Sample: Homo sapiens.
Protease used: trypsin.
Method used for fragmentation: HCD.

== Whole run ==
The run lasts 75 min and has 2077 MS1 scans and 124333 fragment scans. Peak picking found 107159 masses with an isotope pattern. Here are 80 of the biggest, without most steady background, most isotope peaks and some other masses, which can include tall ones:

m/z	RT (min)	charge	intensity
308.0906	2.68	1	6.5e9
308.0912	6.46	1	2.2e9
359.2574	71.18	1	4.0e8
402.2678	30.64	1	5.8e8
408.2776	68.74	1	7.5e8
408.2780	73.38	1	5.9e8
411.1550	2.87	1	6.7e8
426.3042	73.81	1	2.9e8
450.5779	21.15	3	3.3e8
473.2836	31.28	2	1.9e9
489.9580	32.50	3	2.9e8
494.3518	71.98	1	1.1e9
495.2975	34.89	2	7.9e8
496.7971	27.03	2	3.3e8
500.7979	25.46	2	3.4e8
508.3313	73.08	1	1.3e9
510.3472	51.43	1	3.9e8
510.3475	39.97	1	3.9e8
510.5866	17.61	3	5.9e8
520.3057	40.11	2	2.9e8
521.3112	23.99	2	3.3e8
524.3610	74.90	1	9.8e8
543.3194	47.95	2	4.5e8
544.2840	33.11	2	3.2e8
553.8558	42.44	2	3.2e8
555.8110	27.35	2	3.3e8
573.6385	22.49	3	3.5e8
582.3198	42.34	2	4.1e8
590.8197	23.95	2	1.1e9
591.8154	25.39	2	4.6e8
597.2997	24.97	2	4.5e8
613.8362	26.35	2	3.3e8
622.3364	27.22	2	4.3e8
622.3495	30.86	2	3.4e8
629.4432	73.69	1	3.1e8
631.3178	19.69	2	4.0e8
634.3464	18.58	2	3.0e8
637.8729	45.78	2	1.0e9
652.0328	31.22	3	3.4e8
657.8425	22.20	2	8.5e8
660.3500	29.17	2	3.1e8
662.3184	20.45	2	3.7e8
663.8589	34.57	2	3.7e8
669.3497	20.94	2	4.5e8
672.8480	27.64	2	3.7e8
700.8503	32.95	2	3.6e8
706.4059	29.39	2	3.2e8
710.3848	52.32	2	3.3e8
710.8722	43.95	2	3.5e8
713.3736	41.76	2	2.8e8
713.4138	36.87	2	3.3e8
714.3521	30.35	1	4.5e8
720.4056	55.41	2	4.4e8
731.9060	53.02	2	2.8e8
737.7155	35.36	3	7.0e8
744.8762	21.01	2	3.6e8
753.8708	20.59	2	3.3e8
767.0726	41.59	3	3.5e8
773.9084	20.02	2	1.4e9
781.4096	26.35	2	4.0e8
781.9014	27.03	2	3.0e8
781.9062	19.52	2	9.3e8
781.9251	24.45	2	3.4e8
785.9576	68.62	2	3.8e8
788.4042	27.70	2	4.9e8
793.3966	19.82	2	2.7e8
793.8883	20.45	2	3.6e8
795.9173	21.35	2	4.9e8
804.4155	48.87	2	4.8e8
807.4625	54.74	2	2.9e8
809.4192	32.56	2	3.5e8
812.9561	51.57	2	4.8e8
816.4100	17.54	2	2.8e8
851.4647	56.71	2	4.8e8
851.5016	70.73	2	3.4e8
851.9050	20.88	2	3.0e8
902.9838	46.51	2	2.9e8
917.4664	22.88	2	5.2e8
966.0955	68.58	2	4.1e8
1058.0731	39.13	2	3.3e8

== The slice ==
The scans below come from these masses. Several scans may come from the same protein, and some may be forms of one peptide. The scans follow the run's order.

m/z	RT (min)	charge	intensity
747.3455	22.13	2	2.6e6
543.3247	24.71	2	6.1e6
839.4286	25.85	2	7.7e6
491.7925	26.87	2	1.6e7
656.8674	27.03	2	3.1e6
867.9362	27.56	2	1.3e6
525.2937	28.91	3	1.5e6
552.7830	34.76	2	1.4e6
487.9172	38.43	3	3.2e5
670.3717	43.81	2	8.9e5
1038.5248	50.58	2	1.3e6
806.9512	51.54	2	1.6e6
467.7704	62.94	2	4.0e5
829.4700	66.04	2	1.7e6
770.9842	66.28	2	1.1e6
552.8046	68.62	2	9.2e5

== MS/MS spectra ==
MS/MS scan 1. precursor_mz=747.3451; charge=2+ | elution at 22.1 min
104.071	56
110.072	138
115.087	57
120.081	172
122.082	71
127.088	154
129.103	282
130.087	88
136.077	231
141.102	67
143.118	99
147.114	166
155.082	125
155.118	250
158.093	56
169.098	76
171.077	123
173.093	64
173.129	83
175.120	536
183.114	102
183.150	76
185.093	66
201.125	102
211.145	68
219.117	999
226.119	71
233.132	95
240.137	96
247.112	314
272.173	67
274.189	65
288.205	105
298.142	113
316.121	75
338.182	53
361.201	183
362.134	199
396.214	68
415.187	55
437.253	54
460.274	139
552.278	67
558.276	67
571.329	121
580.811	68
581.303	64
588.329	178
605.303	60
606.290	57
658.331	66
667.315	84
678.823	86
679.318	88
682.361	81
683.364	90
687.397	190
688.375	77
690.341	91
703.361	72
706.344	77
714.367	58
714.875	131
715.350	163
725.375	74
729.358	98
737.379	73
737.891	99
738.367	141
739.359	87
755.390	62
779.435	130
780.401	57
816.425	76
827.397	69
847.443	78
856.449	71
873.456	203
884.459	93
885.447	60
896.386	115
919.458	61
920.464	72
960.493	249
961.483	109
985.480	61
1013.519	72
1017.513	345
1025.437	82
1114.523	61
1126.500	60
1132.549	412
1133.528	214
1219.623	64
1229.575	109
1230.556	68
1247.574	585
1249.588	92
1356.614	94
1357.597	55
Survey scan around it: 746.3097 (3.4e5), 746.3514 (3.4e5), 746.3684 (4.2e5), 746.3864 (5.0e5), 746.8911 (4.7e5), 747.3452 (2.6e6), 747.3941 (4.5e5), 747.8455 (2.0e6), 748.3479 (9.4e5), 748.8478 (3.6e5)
Peptide: M[+15.9949]VDDGSGEVQVWR
Confidence in the match: confident
From: Villin-1 (VIL1, P09327)
Annotated peaks: y1-NH3+ at 158.093; y1+ at 175.120; b2-CH4SO+ at 183.114; a2+ at 219.117; b2+ at 247.112; b3-CH4SO+ at 298.142; y2+ at 361.201; b3+ at 362.134; y3+ at 460.274; y4+ at 588.329; y5+ at 687.397; y6+ at 816.425; y7+ at 873.456; y8+ at 960.493; y9+ at 1017.513; y10-H2O+ at 1114.523; y10+ at 1132.549; y11-H2O+ at 1229.575; y11-NH3+ at 1230.556; y11+ at 1247.574

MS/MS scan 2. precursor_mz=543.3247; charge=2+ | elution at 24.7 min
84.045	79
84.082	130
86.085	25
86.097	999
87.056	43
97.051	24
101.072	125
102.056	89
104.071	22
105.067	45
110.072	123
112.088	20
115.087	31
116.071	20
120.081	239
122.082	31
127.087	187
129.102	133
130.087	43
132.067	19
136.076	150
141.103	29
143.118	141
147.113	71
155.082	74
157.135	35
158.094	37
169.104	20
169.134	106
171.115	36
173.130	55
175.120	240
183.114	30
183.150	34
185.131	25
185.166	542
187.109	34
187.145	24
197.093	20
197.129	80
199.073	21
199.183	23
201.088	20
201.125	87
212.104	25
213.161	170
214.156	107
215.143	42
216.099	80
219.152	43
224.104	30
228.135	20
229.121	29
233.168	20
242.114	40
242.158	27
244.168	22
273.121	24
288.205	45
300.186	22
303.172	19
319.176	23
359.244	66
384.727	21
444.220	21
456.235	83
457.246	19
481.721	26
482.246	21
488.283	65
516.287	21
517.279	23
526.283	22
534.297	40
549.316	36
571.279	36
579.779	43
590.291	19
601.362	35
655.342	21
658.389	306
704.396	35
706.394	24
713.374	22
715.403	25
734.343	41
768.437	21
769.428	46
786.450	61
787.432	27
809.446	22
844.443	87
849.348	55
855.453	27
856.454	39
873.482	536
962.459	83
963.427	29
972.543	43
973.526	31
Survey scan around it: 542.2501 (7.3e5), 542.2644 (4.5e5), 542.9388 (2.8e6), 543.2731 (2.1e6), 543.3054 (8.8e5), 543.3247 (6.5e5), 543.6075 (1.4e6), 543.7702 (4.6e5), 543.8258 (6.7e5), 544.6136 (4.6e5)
Peptide: LVSQGLEALR
Confidence in the match: confident
From: Kinesin light chain 4 (KLC4, Q9NSK0)
Annotated peaks: imm E-H2O at 84.045; imm L/I at 86.097; imm Q at 101.072; imm E at 102.056; imm R-NH3 at 112.088; GL-CO internal at 143.118; AL-CO internal at 157.135; y1-NH3+ at 158.094; GL internal at 171.115; y1+ at 175.120; AL internal at 185.131; a2+ at 185.166; VS internal at 187.109; EA internal at 201.088; b2+ at 213.161; SQ internal at 216.099; SQG internal at 273.121; y2+ at 288.205; y3+ at 359.244; y7-H2O++ at 384.727; y4+ at 488.283; y5+ at 601.362; y6+ at 658.389; y7-H2O+ at 768.437; y7-NH3+ at 769.428; y7+ at 786.450; y8-NH3+ at 856.454; y8+ at 873.482; y9+ at 972.543
Another precursor seems to contribute: GPSLNPVLDYDHGSR, 3+, precursor 542.94. Ions: b2+ at 155.082; b3+ at 242.114; y3+ at 319.176; y4+ at 456.235; y7+ at 849.348

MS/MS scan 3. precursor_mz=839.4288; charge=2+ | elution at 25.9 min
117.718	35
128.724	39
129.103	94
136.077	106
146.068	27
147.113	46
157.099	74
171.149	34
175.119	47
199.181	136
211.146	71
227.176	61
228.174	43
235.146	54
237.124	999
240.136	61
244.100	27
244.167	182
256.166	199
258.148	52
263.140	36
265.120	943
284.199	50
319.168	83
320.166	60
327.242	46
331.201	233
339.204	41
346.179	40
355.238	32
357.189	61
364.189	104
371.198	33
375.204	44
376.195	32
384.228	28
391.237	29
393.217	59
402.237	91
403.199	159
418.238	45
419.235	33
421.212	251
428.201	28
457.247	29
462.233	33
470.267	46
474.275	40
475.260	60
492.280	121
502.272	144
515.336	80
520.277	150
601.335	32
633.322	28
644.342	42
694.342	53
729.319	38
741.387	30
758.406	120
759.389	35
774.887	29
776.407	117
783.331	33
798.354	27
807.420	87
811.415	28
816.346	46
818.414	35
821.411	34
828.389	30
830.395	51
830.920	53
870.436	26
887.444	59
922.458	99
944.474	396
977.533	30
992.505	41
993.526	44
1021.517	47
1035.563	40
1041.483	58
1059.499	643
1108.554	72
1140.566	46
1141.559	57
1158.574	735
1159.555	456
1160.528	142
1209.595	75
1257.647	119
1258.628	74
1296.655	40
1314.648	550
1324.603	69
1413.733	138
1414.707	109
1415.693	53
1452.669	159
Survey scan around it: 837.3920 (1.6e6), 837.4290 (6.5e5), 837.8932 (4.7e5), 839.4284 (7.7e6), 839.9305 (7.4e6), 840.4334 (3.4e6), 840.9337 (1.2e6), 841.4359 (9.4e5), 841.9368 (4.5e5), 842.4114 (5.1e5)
Peptide: TYVGVVDGENELASPK
Confidence in the match: confident
From: Villin-1 (VIL1, P09327)
Annotated peaks: y1-H2O+ at 129.103; imm Y at 136.077; y1+ at 147.113; VG internal at 157.099; YV-CO internal at 235.146; a2+ at 237.124; y2+ at 244.167; VGV internal at 256.166; YV internal at 263.140; b2+ at 265.120; y3+ at 331.201; b3-H2O+ at 346.179; VGVV internal at 355.238; b3+ at 364.189; GVVD internal at 371.198; y4-H2O+ at 384.228; a4+ at 393.217; y4+ at 402.237; b4-H2O+ at 403.199; b4+ at 421.212; b5-H2O+ at 502.272; b5+ at 520.277; b6-H2O+ at 601.335; y7-NH3+ at 741.387; y7+ at 758.406; precursor-NH3++ at 830.920; y8-NH3+ at 870.436; y8+ at 887.444; y9+ at 944.474; y10-H2O+ at 1041.483; y10+ at 1059.499; y11-H2O+ at 1140.566; y11-NH3+ at 1141.559; y11+ at 1158.574; y12+ at 1257.647; y13-H2O+ at 1296.655; y13+ at 1314.648; y14+ at 1413.733

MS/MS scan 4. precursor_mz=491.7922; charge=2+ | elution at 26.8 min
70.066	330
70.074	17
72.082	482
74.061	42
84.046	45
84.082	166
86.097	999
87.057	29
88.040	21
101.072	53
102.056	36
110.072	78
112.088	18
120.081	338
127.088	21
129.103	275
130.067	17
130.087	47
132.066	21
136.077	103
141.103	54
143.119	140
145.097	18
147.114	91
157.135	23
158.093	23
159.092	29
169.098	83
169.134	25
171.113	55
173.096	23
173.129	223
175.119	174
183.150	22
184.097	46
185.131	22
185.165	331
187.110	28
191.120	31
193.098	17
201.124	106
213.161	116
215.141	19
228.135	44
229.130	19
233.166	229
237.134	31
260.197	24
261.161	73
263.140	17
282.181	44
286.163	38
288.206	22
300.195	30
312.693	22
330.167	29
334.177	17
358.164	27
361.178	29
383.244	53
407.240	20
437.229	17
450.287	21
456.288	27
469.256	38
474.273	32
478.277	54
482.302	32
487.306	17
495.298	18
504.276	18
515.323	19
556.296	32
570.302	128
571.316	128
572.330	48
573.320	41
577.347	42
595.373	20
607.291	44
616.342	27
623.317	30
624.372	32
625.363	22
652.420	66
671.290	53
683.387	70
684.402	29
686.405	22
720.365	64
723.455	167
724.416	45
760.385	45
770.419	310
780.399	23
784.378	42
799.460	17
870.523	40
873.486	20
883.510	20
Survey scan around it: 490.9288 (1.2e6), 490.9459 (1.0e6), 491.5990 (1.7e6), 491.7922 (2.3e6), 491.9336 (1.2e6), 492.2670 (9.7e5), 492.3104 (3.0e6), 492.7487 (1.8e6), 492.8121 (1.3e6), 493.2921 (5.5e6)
Peptide: VISNPLSPR
Confidence in the match: tentative
From: Isoform 3 of Phosphorylase b kinase regulatory subunit beta (PHKB, Q93100-3) (or a close relative), if the peptide is right
Annotated peaks: imm P at 70.066; imm V at 72.082; imm L/I at 86.097; imm N at 87.057; imm R-NH3 at 112.088; y1-NH3+ at 158.093; y1+ at 175.119; a2+ at 185.165; b2+ at 213.161; y4-NH3++ at 228.135; b3-H2O+ at 282.181; b3+ at 300.195; b6+ at 624.372; y6+ at 683.387; y7+ at 770.419; y8+ at 883.510

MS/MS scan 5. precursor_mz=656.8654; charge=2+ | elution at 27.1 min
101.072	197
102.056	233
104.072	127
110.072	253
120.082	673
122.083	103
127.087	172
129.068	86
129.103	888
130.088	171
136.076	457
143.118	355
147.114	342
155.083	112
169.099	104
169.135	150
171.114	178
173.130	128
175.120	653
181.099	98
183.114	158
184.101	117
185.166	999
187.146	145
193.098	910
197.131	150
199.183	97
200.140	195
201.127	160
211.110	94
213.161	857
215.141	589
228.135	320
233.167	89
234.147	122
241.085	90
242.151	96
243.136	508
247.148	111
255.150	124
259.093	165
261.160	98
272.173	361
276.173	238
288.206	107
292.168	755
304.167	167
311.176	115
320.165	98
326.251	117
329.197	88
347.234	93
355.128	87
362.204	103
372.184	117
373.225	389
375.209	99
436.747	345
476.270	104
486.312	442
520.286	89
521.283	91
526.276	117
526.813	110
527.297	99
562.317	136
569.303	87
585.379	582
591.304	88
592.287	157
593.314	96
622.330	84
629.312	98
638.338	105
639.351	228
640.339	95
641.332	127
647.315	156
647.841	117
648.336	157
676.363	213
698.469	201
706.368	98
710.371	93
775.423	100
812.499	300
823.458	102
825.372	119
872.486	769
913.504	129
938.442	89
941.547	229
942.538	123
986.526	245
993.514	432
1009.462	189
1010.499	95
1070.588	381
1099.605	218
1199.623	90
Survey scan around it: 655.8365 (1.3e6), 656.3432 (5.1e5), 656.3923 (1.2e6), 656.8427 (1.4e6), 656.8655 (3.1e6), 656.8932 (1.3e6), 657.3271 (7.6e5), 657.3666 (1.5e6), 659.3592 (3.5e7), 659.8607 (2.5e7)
Peptide: LQ[+0.9840]EENLVITPR
Confidence in the match: confident
From: Villin-1 (VIL1, P09327)
Annotated peaks: imm E at 102.056; y1+ at 175.120; a2+ at 215.141; b2+ at 243.136; y2-NH3+ at 255.150; y2+ at 272.173; b3+ at 372.184; y3+ at 373.225; y4+ at 486.312; y5+ at 585.379; y10-H2O++ at 591.304; precursor-H2O++ at 647.841; precursor-NH3++ at 648.336; y6+ at 698.469; y7+ at 812.499; y8+ at 941.547; y9+ at 1070.588; y10+ at 1199.623

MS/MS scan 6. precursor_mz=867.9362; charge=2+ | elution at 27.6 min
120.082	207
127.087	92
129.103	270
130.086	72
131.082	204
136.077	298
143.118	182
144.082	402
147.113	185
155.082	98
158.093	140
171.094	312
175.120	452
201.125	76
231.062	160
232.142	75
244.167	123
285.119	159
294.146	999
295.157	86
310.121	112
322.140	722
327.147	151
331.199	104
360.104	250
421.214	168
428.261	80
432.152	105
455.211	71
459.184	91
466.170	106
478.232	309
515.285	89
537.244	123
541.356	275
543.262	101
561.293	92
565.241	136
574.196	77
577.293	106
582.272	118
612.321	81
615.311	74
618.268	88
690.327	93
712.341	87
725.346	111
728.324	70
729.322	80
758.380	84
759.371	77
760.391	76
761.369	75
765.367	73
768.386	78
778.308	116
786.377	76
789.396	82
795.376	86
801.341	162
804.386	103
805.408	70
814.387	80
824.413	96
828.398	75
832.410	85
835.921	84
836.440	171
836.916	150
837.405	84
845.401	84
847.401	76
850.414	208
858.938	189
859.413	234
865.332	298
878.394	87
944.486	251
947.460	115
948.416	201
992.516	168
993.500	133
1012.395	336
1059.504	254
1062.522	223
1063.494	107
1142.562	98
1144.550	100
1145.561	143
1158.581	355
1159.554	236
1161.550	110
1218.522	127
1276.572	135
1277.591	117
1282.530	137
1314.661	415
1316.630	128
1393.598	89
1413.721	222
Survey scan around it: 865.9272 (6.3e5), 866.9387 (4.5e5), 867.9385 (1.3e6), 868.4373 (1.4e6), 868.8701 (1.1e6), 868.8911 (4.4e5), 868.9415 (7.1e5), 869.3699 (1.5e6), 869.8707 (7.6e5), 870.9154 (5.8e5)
Relative to scan 3, the neutral mass is about 57.01 Da heavier. The peaks in common include that scan's y1+, y2+, y3+, y9+, y10+, y11+, y13+ and y14+. Moved by the same mass: scan 3's b2+ to 322.140, b3+ to 421.214, b4+ to 478.232, b5+ to 577.293.
Peptide: [+57.0215]-TYVGVVDGENELASPK
Confidence in the match: leaning
From: Villin-1 (VIL1, P09327), if the peptide is right
Annotated peaks: y1-H2O+ at 129.103; y1-NH3+ at 130.086; a1+ at 131.082; imm Y at 136.077; y1+ at 147.113; y2+ at 244.167; a2+ at 294.146; b2+ at 322.140; y3+ at 331.199; b3+ at 421.214; b4+ at 478.232; b5+ at 577.293; precursor-H2O++ at 858.938; precursor-NH3++ at 859.413; y9+ at 944.486; y10+ at 1059.504; y11+ at 1158.581; y13+ at 1314.661; b12-NH3+ at 1316.630; y14+ at 1413.721

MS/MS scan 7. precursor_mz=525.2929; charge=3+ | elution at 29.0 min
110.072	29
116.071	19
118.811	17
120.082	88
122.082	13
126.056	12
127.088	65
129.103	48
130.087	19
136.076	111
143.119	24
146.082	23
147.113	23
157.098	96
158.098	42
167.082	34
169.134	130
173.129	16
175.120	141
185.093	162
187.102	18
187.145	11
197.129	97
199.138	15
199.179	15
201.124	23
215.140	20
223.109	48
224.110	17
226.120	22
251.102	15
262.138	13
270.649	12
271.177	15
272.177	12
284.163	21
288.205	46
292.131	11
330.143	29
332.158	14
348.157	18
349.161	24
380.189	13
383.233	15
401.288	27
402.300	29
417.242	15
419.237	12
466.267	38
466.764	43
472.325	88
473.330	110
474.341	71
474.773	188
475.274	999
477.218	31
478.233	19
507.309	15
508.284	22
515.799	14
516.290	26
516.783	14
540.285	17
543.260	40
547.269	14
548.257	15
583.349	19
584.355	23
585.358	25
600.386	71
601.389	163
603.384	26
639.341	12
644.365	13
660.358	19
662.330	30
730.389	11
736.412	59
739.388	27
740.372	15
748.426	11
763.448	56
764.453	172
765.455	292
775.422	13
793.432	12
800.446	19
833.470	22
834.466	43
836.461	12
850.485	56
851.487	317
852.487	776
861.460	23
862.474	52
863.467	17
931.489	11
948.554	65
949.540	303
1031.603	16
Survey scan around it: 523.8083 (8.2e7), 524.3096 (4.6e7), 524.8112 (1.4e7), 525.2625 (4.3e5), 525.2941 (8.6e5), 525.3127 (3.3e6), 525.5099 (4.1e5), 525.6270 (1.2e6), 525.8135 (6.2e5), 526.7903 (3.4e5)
Peptide: none found

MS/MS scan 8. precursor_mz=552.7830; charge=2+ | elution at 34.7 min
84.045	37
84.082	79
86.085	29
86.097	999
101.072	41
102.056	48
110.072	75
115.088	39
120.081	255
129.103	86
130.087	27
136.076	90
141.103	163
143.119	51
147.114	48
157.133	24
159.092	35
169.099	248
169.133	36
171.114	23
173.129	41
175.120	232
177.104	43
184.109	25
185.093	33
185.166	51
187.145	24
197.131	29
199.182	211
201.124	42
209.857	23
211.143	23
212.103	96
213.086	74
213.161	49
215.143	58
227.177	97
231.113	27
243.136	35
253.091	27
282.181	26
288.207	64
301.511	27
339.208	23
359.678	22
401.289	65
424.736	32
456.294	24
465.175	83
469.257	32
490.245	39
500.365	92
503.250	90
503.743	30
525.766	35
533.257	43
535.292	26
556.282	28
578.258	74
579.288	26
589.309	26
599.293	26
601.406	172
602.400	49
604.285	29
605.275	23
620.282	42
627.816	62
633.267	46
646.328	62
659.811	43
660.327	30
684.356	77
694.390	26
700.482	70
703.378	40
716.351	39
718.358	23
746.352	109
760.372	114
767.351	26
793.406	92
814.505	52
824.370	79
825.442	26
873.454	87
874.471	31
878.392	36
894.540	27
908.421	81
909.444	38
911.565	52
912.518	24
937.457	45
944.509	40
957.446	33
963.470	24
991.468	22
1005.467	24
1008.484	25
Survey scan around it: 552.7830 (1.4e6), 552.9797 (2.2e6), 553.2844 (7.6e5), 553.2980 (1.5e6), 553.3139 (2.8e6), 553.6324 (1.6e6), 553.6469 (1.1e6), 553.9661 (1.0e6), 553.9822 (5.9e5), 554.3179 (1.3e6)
Peptide: VPDFGVWER
Confidence in the match: confident
From: Isoform 3 of Phosphorylase b kinase regulatory subunit beta (PHKB, Q93100-3) (or a close relative)
Annotated peaks: imm E-H2O at 84.045; imm E at 102.056; imm F at 120.081; imm W at 159.092; a2+ at 169.133; y1+ at 175.120; b2+ at 197.131; y3+ at 490.245; y8++ at 503.250; y4+ at 589.309; y5+ at 646.328; y6+ at 793.406; y7+ at 908.421; y8+ at 1005.467
Another precursor seems to contribute: IPDHDPAPNVTVLLR, 3+, precursor 552.98. Ions: y2+ at 288.207; y3+ at 401.289; b5+ at 578.258; y5+ at 601.406; b7+ at 746.352; b9+ at 957.446

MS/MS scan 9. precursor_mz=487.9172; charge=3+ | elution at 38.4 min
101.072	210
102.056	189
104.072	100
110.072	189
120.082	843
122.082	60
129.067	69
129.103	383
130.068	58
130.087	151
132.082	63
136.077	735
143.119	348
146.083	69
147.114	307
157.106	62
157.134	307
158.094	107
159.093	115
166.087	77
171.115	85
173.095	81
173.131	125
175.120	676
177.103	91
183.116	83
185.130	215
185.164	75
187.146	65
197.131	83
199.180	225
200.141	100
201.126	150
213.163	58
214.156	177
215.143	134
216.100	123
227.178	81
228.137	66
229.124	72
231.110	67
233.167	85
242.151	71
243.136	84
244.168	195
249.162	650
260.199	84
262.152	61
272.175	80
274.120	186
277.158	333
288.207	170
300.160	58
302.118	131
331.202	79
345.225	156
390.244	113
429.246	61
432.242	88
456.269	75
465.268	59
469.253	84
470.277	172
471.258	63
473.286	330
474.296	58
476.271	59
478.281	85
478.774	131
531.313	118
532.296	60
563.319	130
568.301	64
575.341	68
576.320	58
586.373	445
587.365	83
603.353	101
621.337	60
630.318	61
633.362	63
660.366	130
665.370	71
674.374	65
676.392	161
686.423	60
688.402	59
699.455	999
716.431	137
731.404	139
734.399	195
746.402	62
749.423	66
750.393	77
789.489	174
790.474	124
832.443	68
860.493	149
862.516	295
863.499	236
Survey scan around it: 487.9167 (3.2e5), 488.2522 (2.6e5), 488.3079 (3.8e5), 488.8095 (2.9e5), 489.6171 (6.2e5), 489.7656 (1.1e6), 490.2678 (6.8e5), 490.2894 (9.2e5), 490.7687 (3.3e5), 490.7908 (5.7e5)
Peptide: DWSQITAEVTSPK
Confidence in the match: fairly confident
From: Villin-1 (VIL1, P09327)
Annotated peaks: imm Q at 101.072; imm E at 102.056; y1-H2O+ at 129.103; y1-NH3+ at 130.087; y1+ at 147.114; imm W at 159.093; y2+ at 244.168; a2+ at 274.120; b2+ at 302.118; y3+ at 331.202; y4+ at 432.242; y5+ at 531.313; y6+ at 660.366; y7+ at 731.404; y8+ at 832.443

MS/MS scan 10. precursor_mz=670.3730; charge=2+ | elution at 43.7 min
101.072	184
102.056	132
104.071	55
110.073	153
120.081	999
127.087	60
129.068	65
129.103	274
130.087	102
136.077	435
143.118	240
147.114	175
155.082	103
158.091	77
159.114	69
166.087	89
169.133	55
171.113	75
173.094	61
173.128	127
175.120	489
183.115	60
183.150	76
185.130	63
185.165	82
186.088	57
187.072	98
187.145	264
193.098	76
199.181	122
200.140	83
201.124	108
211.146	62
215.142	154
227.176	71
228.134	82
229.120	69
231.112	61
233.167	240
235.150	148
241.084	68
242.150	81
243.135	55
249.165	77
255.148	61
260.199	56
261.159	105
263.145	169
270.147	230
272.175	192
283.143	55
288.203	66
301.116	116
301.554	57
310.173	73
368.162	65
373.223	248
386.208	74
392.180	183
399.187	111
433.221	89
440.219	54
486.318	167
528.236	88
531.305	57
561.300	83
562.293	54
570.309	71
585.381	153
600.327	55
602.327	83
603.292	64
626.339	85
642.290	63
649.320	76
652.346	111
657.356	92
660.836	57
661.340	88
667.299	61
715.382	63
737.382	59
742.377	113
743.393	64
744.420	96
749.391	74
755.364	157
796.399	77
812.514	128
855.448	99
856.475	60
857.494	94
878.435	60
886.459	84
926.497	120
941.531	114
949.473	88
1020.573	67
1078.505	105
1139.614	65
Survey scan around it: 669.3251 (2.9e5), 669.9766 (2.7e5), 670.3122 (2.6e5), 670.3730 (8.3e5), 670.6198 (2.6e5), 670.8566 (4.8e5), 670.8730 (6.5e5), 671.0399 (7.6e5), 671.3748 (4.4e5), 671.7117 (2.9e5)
Relative to scan 5, this peptide measures about 27.02 Da heavier. The peaks in common include scan 5's y1+, y2+, y3+, y4+, y5+, y7+ and y8+. Moved by the same mass: that scan's b2+ to 270.147.
Peptide: [+27.9949]-LQEENLVITPR
Confidence in the match: fairly confident
From: Villin-1 (VIL1, P09327)
Annotated peaks: imm Q at 101.072; imm E at 102.056; y1-NH3+ at 158.091; y1+ at 175.120; a2+ at 242.150; y2-NH3+ at 255.148; b2+ at 270.147; y2+ at 272.175; y3+ at 373.223; b3+ at 399.187; y4+ at 486.318; b4+ at 528.236; y5+ at 585.381; b5+ at 642.290; b6+ at 755.364; y7+ at 812.514; y8+ at 941.531

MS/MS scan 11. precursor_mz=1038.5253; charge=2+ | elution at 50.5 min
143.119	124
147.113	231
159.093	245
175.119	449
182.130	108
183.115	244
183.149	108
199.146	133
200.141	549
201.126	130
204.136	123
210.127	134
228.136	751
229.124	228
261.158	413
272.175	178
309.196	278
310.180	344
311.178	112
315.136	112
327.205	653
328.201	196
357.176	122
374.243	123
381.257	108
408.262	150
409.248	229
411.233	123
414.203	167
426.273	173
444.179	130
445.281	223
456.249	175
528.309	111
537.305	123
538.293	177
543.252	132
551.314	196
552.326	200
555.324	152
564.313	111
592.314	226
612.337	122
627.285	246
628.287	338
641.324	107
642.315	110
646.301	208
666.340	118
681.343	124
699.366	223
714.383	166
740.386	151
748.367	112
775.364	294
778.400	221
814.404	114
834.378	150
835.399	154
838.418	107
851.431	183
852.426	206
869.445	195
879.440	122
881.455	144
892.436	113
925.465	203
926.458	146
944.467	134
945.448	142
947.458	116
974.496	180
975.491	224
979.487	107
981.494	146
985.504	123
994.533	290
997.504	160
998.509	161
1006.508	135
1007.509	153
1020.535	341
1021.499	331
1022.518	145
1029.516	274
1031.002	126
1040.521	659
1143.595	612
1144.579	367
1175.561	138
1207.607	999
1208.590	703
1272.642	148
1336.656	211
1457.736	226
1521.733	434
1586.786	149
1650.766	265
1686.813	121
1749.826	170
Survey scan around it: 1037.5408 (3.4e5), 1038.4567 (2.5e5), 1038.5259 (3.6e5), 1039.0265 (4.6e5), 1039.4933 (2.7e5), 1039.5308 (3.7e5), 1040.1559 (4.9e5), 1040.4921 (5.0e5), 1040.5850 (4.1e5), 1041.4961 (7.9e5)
Peptide: QVVVEGQEPANFWM[+15.9949]ALGGK
Confidence in the match: confident
From: Villin-1 (VIL1, P09327)
Annotated peaks: y1+ at 147.113; imm W at 159.093; VV internal at 199.146; a2+ at 200.141; y2+ at 204.136; b2-H2O+ at 210.127; b2+ at 228.136; y3+ at 261.158; b3-H2O+ at 309.196; b3-NH3+ at 310.180; b3+ at 327.205; y4+ at 374.243; b4-H2O+ at 408.262; b4-NH3+ at 409.248; VEGQ internal at 414.203; b4+ at 426.273; EGQE internal at 444.179; y5+ at 445.281; b5-H2O+ at 537.305; b5-NH3+ at 538.293; b5+ at 555.324; y6+ at 592.314; b6+ at 612.337; b7+ at 740.386; y7+ at 778.400; b8-H2O+ at 851.431; b8-NH3+ at 852.426; b8+ at 869.445; y8+ at 925.465; y18++ at 974.496; precursor-H2O++ at 1029.516; y11+ at 1207.607; y12-CH4SO+ at 1272.642; y12+ at 1336.656; y14-CH4SO+ at 1457.736; y14+ at 1521.733; y15+ at 1650.766; y16+ at 1749.826

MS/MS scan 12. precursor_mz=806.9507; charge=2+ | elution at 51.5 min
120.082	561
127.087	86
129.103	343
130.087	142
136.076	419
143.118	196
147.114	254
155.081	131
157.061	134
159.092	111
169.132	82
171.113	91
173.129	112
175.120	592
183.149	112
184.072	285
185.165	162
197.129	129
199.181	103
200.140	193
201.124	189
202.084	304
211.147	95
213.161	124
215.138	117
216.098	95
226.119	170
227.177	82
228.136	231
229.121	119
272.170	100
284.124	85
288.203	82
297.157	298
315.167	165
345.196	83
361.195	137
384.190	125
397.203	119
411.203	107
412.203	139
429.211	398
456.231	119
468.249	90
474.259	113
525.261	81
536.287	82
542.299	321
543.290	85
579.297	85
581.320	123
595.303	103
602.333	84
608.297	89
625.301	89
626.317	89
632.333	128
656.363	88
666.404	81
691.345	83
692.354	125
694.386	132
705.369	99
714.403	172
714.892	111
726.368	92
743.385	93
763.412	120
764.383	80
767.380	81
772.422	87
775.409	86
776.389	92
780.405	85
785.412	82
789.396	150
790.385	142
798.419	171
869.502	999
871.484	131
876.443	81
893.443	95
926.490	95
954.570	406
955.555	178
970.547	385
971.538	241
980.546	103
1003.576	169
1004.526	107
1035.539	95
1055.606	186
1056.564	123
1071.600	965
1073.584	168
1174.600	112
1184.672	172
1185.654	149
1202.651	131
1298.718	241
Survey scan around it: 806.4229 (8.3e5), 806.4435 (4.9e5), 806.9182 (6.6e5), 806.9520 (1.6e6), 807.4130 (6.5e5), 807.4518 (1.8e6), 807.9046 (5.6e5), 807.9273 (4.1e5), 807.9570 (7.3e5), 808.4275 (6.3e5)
Peptide: [+57.0215]-GSLNITTPGLQIWR
Confidence in the match: leaning
From: Villin-1 (VIL1, P09327), if the peptide is right
Annotated peaks: imm W at 159.092; y1+ at 175.120; b2-H2O+ at 184.072; b2+ at 202.084; b3-H2O+ at 297.157; b3+ at 315.167; y2+ at 361.195; b4-H2O+ at 411.203; b4+ at 429.211; b5-NH3+ at 525.261; b5+ at 542.299; y4+ at 602.333; b6-NH3+ at 626.317; b7-H2O+ at 726.368; precursor-NH3++ at 798.419; y7+ at 869.502; y8+ at 970.547; y9+ at 1071.600; y10+ at 1184.672; y11+ at 1298.718

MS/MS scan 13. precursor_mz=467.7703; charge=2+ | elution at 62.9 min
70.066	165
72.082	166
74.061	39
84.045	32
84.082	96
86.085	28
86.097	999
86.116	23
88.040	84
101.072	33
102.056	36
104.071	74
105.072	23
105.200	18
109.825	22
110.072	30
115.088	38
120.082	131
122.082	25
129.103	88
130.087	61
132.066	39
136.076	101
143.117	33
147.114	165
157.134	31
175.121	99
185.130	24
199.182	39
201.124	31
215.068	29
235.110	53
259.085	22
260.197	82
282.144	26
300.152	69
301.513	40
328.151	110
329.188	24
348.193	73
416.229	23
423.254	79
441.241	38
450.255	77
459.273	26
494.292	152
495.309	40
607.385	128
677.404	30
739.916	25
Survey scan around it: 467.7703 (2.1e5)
Peptide: [+27.9949]-ADLIAYLK
Confidence in the match: fairly confident
From: Cytochrome c (CYCS, P99999)
Annotated peaks: imm K-NH3 at 84.082; imm L/I at 86.097; imm D at 88.040; y1-H2O+ at 129.103; y1-NH3+ at 130.087; imm Y at 136.076; y1+ at 147.114; IA-CO internal at 157.134; IA internal at 185.130; b2+ at 215.068; AY internal at 235.110; y2+ at 260.197; a3+ at 300.152; b3+ at 328.151; IAY internal at 348.193; y3+ at 423.254; b4+ at 441.241; y4+ at 494.292; y5+ at 607.385

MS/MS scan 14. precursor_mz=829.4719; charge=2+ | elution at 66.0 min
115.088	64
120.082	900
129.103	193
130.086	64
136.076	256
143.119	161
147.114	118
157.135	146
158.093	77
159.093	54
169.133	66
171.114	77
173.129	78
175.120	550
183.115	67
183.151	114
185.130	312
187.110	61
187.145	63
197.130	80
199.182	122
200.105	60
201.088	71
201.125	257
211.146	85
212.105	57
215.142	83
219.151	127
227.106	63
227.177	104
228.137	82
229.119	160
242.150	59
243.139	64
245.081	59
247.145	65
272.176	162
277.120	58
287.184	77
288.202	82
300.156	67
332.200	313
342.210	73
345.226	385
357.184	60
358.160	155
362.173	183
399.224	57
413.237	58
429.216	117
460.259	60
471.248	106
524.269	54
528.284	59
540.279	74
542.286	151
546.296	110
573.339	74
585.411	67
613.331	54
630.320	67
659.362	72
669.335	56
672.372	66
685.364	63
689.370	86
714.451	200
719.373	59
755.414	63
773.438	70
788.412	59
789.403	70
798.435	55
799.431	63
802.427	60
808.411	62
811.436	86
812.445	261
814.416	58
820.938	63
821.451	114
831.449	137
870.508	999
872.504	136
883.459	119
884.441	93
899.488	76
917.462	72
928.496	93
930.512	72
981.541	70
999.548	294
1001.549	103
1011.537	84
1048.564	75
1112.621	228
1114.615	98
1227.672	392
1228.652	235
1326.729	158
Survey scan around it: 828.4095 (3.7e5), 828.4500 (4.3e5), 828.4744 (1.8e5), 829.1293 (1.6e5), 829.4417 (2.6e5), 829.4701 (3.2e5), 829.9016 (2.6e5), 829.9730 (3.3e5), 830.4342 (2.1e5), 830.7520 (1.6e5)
Peptide: ALFVDLEPTVIDGIR
Confidence in the match: confident
From: Tubulin alpha chain-like 3 (TUBAL3, A6NHL2)
Annotated peaks: imm F at 120.082; GI-CO internal at 143.119; a2+ at 157.135; y1-NH3+ at 158.093; GI internal at 171.114; TV-CO internal at 173.129; y1+ at 175.120; TV-H2O internal at 183.115; b2+ at 185.130; TV internal at 201.125; FV-CO internal at 219.151; EP internal at 227.106; DL internal at 229.119; FV internal at 247.145; y2+ at 288.202; b3+ at 332.200; y3+ at 345.226; DLE internal at 358.160; FVD internal at 362.173; IDGI internal at 399.224; y4+ at 460.259; b5-H2O+ at 528.284; b5+ at 546.296; y5+ at 573.339; y7+ at 773.438; b7+ at 788.412; precursor-NH3++ at 820.938; y8+ at 870.508; y9-H2O+ at 981.541; y9+ at 999.548; y10+ at 1112.621; y11+ at 1227.672; y12+ at 1326.729

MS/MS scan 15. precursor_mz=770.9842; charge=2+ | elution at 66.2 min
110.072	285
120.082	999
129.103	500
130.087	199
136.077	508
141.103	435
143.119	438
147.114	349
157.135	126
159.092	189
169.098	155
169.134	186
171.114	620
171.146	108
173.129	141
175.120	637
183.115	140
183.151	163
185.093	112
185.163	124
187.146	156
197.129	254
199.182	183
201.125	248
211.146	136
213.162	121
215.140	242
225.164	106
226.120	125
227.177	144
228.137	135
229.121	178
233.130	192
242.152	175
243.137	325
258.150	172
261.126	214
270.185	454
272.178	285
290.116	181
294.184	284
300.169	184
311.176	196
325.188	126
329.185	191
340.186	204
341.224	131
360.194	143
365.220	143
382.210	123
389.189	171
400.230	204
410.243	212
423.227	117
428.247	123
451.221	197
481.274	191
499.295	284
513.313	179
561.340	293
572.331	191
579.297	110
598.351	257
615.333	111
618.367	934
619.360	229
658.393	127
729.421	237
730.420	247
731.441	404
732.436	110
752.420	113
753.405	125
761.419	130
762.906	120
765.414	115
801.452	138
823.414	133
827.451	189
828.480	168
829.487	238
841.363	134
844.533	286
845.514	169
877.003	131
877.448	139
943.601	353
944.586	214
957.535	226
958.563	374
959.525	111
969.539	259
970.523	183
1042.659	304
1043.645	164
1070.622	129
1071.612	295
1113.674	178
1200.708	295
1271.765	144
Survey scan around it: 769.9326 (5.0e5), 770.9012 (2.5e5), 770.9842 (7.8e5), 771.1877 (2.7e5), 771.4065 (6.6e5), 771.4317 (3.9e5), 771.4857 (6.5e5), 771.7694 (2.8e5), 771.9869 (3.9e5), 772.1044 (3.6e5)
Peptide: VAVASAVVLLGPVAFK
Confidence in the match: confident
From: Molybdenum cofactor biosynthesis protein 1 (MOCS1, Q9NZB8)
Annotated peaks: imm F at 120.082; y1-H2O+ at 129.103; y1-NH3+ at 130.087; a2+ at 143.119; y1+ at 147.114; b2+ at 171.114; AVA internal at 242.152; b3+ at 270.185; y2+ at 294.184; GPVA internal at 325.188; AVAS internal at 329.185; b4+ at 341.224; y3+ at 365.220; b5-H2O+ at 410.243; b5+ at 428.247; b6-H2O+ at 481.274; b6+ at 499.295; y5+ at 561.340; b7+ at 598.351; y6+ at 618.367; y7+ at 731.441; y8+ at 844.533; y9+ at 943.601; y10+ at 1042.659; y13+ at 1271.765

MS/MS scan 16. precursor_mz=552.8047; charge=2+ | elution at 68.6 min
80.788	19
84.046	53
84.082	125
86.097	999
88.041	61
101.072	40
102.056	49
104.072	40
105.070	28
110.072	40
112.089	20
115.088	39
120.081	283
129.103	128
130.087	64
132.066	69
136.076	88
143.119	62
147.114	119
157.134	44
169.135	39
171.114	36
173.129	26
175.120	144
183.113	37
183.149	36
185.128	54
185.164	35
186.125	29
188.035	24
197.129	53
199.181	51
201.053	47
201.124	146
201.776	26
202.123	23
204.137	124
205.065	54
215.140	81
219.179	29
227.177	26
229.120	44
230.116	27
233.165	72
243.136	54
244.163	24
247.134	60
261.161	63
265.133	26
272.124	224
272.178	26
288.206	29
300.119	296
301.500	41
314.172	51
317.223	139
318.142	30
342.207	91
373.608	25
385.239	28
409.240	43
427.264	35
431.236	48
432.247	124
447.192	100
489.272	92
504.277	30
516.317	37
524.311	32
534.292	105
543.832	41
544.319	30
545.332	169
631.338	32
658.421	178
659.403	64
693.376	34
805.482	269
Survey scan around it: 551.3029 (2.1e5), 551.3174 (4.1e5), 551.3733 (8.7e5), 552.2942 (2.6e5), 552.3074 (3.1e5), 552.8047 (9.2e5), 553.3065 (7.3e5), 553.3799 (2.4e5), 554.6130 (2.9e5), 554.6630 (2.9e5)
Peptide: [+27.9949]-GDVFLLDLGK
Confidence in the match: fairly confident
From: Villin-1 (VIL1, P09327) (or a close relative)
Annotated peaks: imm K-NH3 at 84.082; imm L/I at 86.097; imm D at 88.041; imm F at 120.081; y1-H2O+ at 129.103; y1-NH3+ at 130.087; LG-CO internal at 143.119; y1+ at 147.114; LG internal at 171.114; y2-H2O+ at 186.125; LL-CO internal at 199.181; b2+ at 201.053; LD-CO internal at 201.124; y2+ at 204.137; LL internal at 227.177; LD internal at 229.120; FL-CO internal at 233.165; FL internal at 261.161; a3+ at 272.124; b3+ at 300.119; y3+ at 317.223; LLD internal at 342.207; y4+ at 432.247; b4+ at 447.192; FLLD internal at 489.272; y5+ at 545.332; y6+ at 658.421; y7+ at 805.482

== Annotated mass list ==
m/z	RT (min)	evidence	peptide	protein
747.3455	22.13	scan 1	M[+15.9949]VDDGSGEVQVWR	VIL1
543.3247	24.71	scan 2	LVSQGLEALR	KLC4
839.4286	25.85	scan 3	TYVGVVDGENELASPK	VIL1
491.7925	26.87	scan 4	VISNPLSPR (only a guess)	PHKB (or a close relative), if the peptide is right
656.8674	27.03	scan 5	LQ[+0.9840]EENLVITPR	VIL1
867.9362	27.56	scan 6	[+57.0215]-TYVGVVDGENELASPK (uncertain)	VIL1, if the peptide is right
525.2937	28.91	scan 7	unknown	-
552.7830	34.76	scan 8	VPDFGVWER	PHKB (or a close relative)
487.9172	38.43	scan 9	DWSQITAEVTSPK	VIL1
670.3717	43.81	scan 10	[+27.9949]-LQEENLVITPR	VIL1
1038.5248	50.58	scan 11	QVVVEGQEPANFWM[+15.9949]ALGGK	VIL1
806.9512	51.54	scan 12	[+57.0215]-GSLNITTPGLQIWR (uncertain)	VIL1, if the peptide is right
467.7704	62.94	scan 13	[+27.9949]-ADLIAYLK	CYCS
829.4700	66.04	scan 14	ALFVDLEPTVIDGIR	TUBAL3
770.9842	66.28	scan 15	VAVASAVVLLGPVAFK	MOCS1
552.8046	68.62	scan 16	[+27.9949]-GDVFLLDLGK	VIL1 (or a close relative)

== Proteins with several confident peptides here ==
- Scans 1, 3, 5, 9, 10, 11 and 16: 6 peptides of Villin-1 (VIL1, P09327). These scans cover residues 163-172, 206-221, 392-404, 583-601, 610-620 and 737-749 of its 827 residues. 1 of the peptides could also come from a close relative. Scans 6 and 12 may belong here too.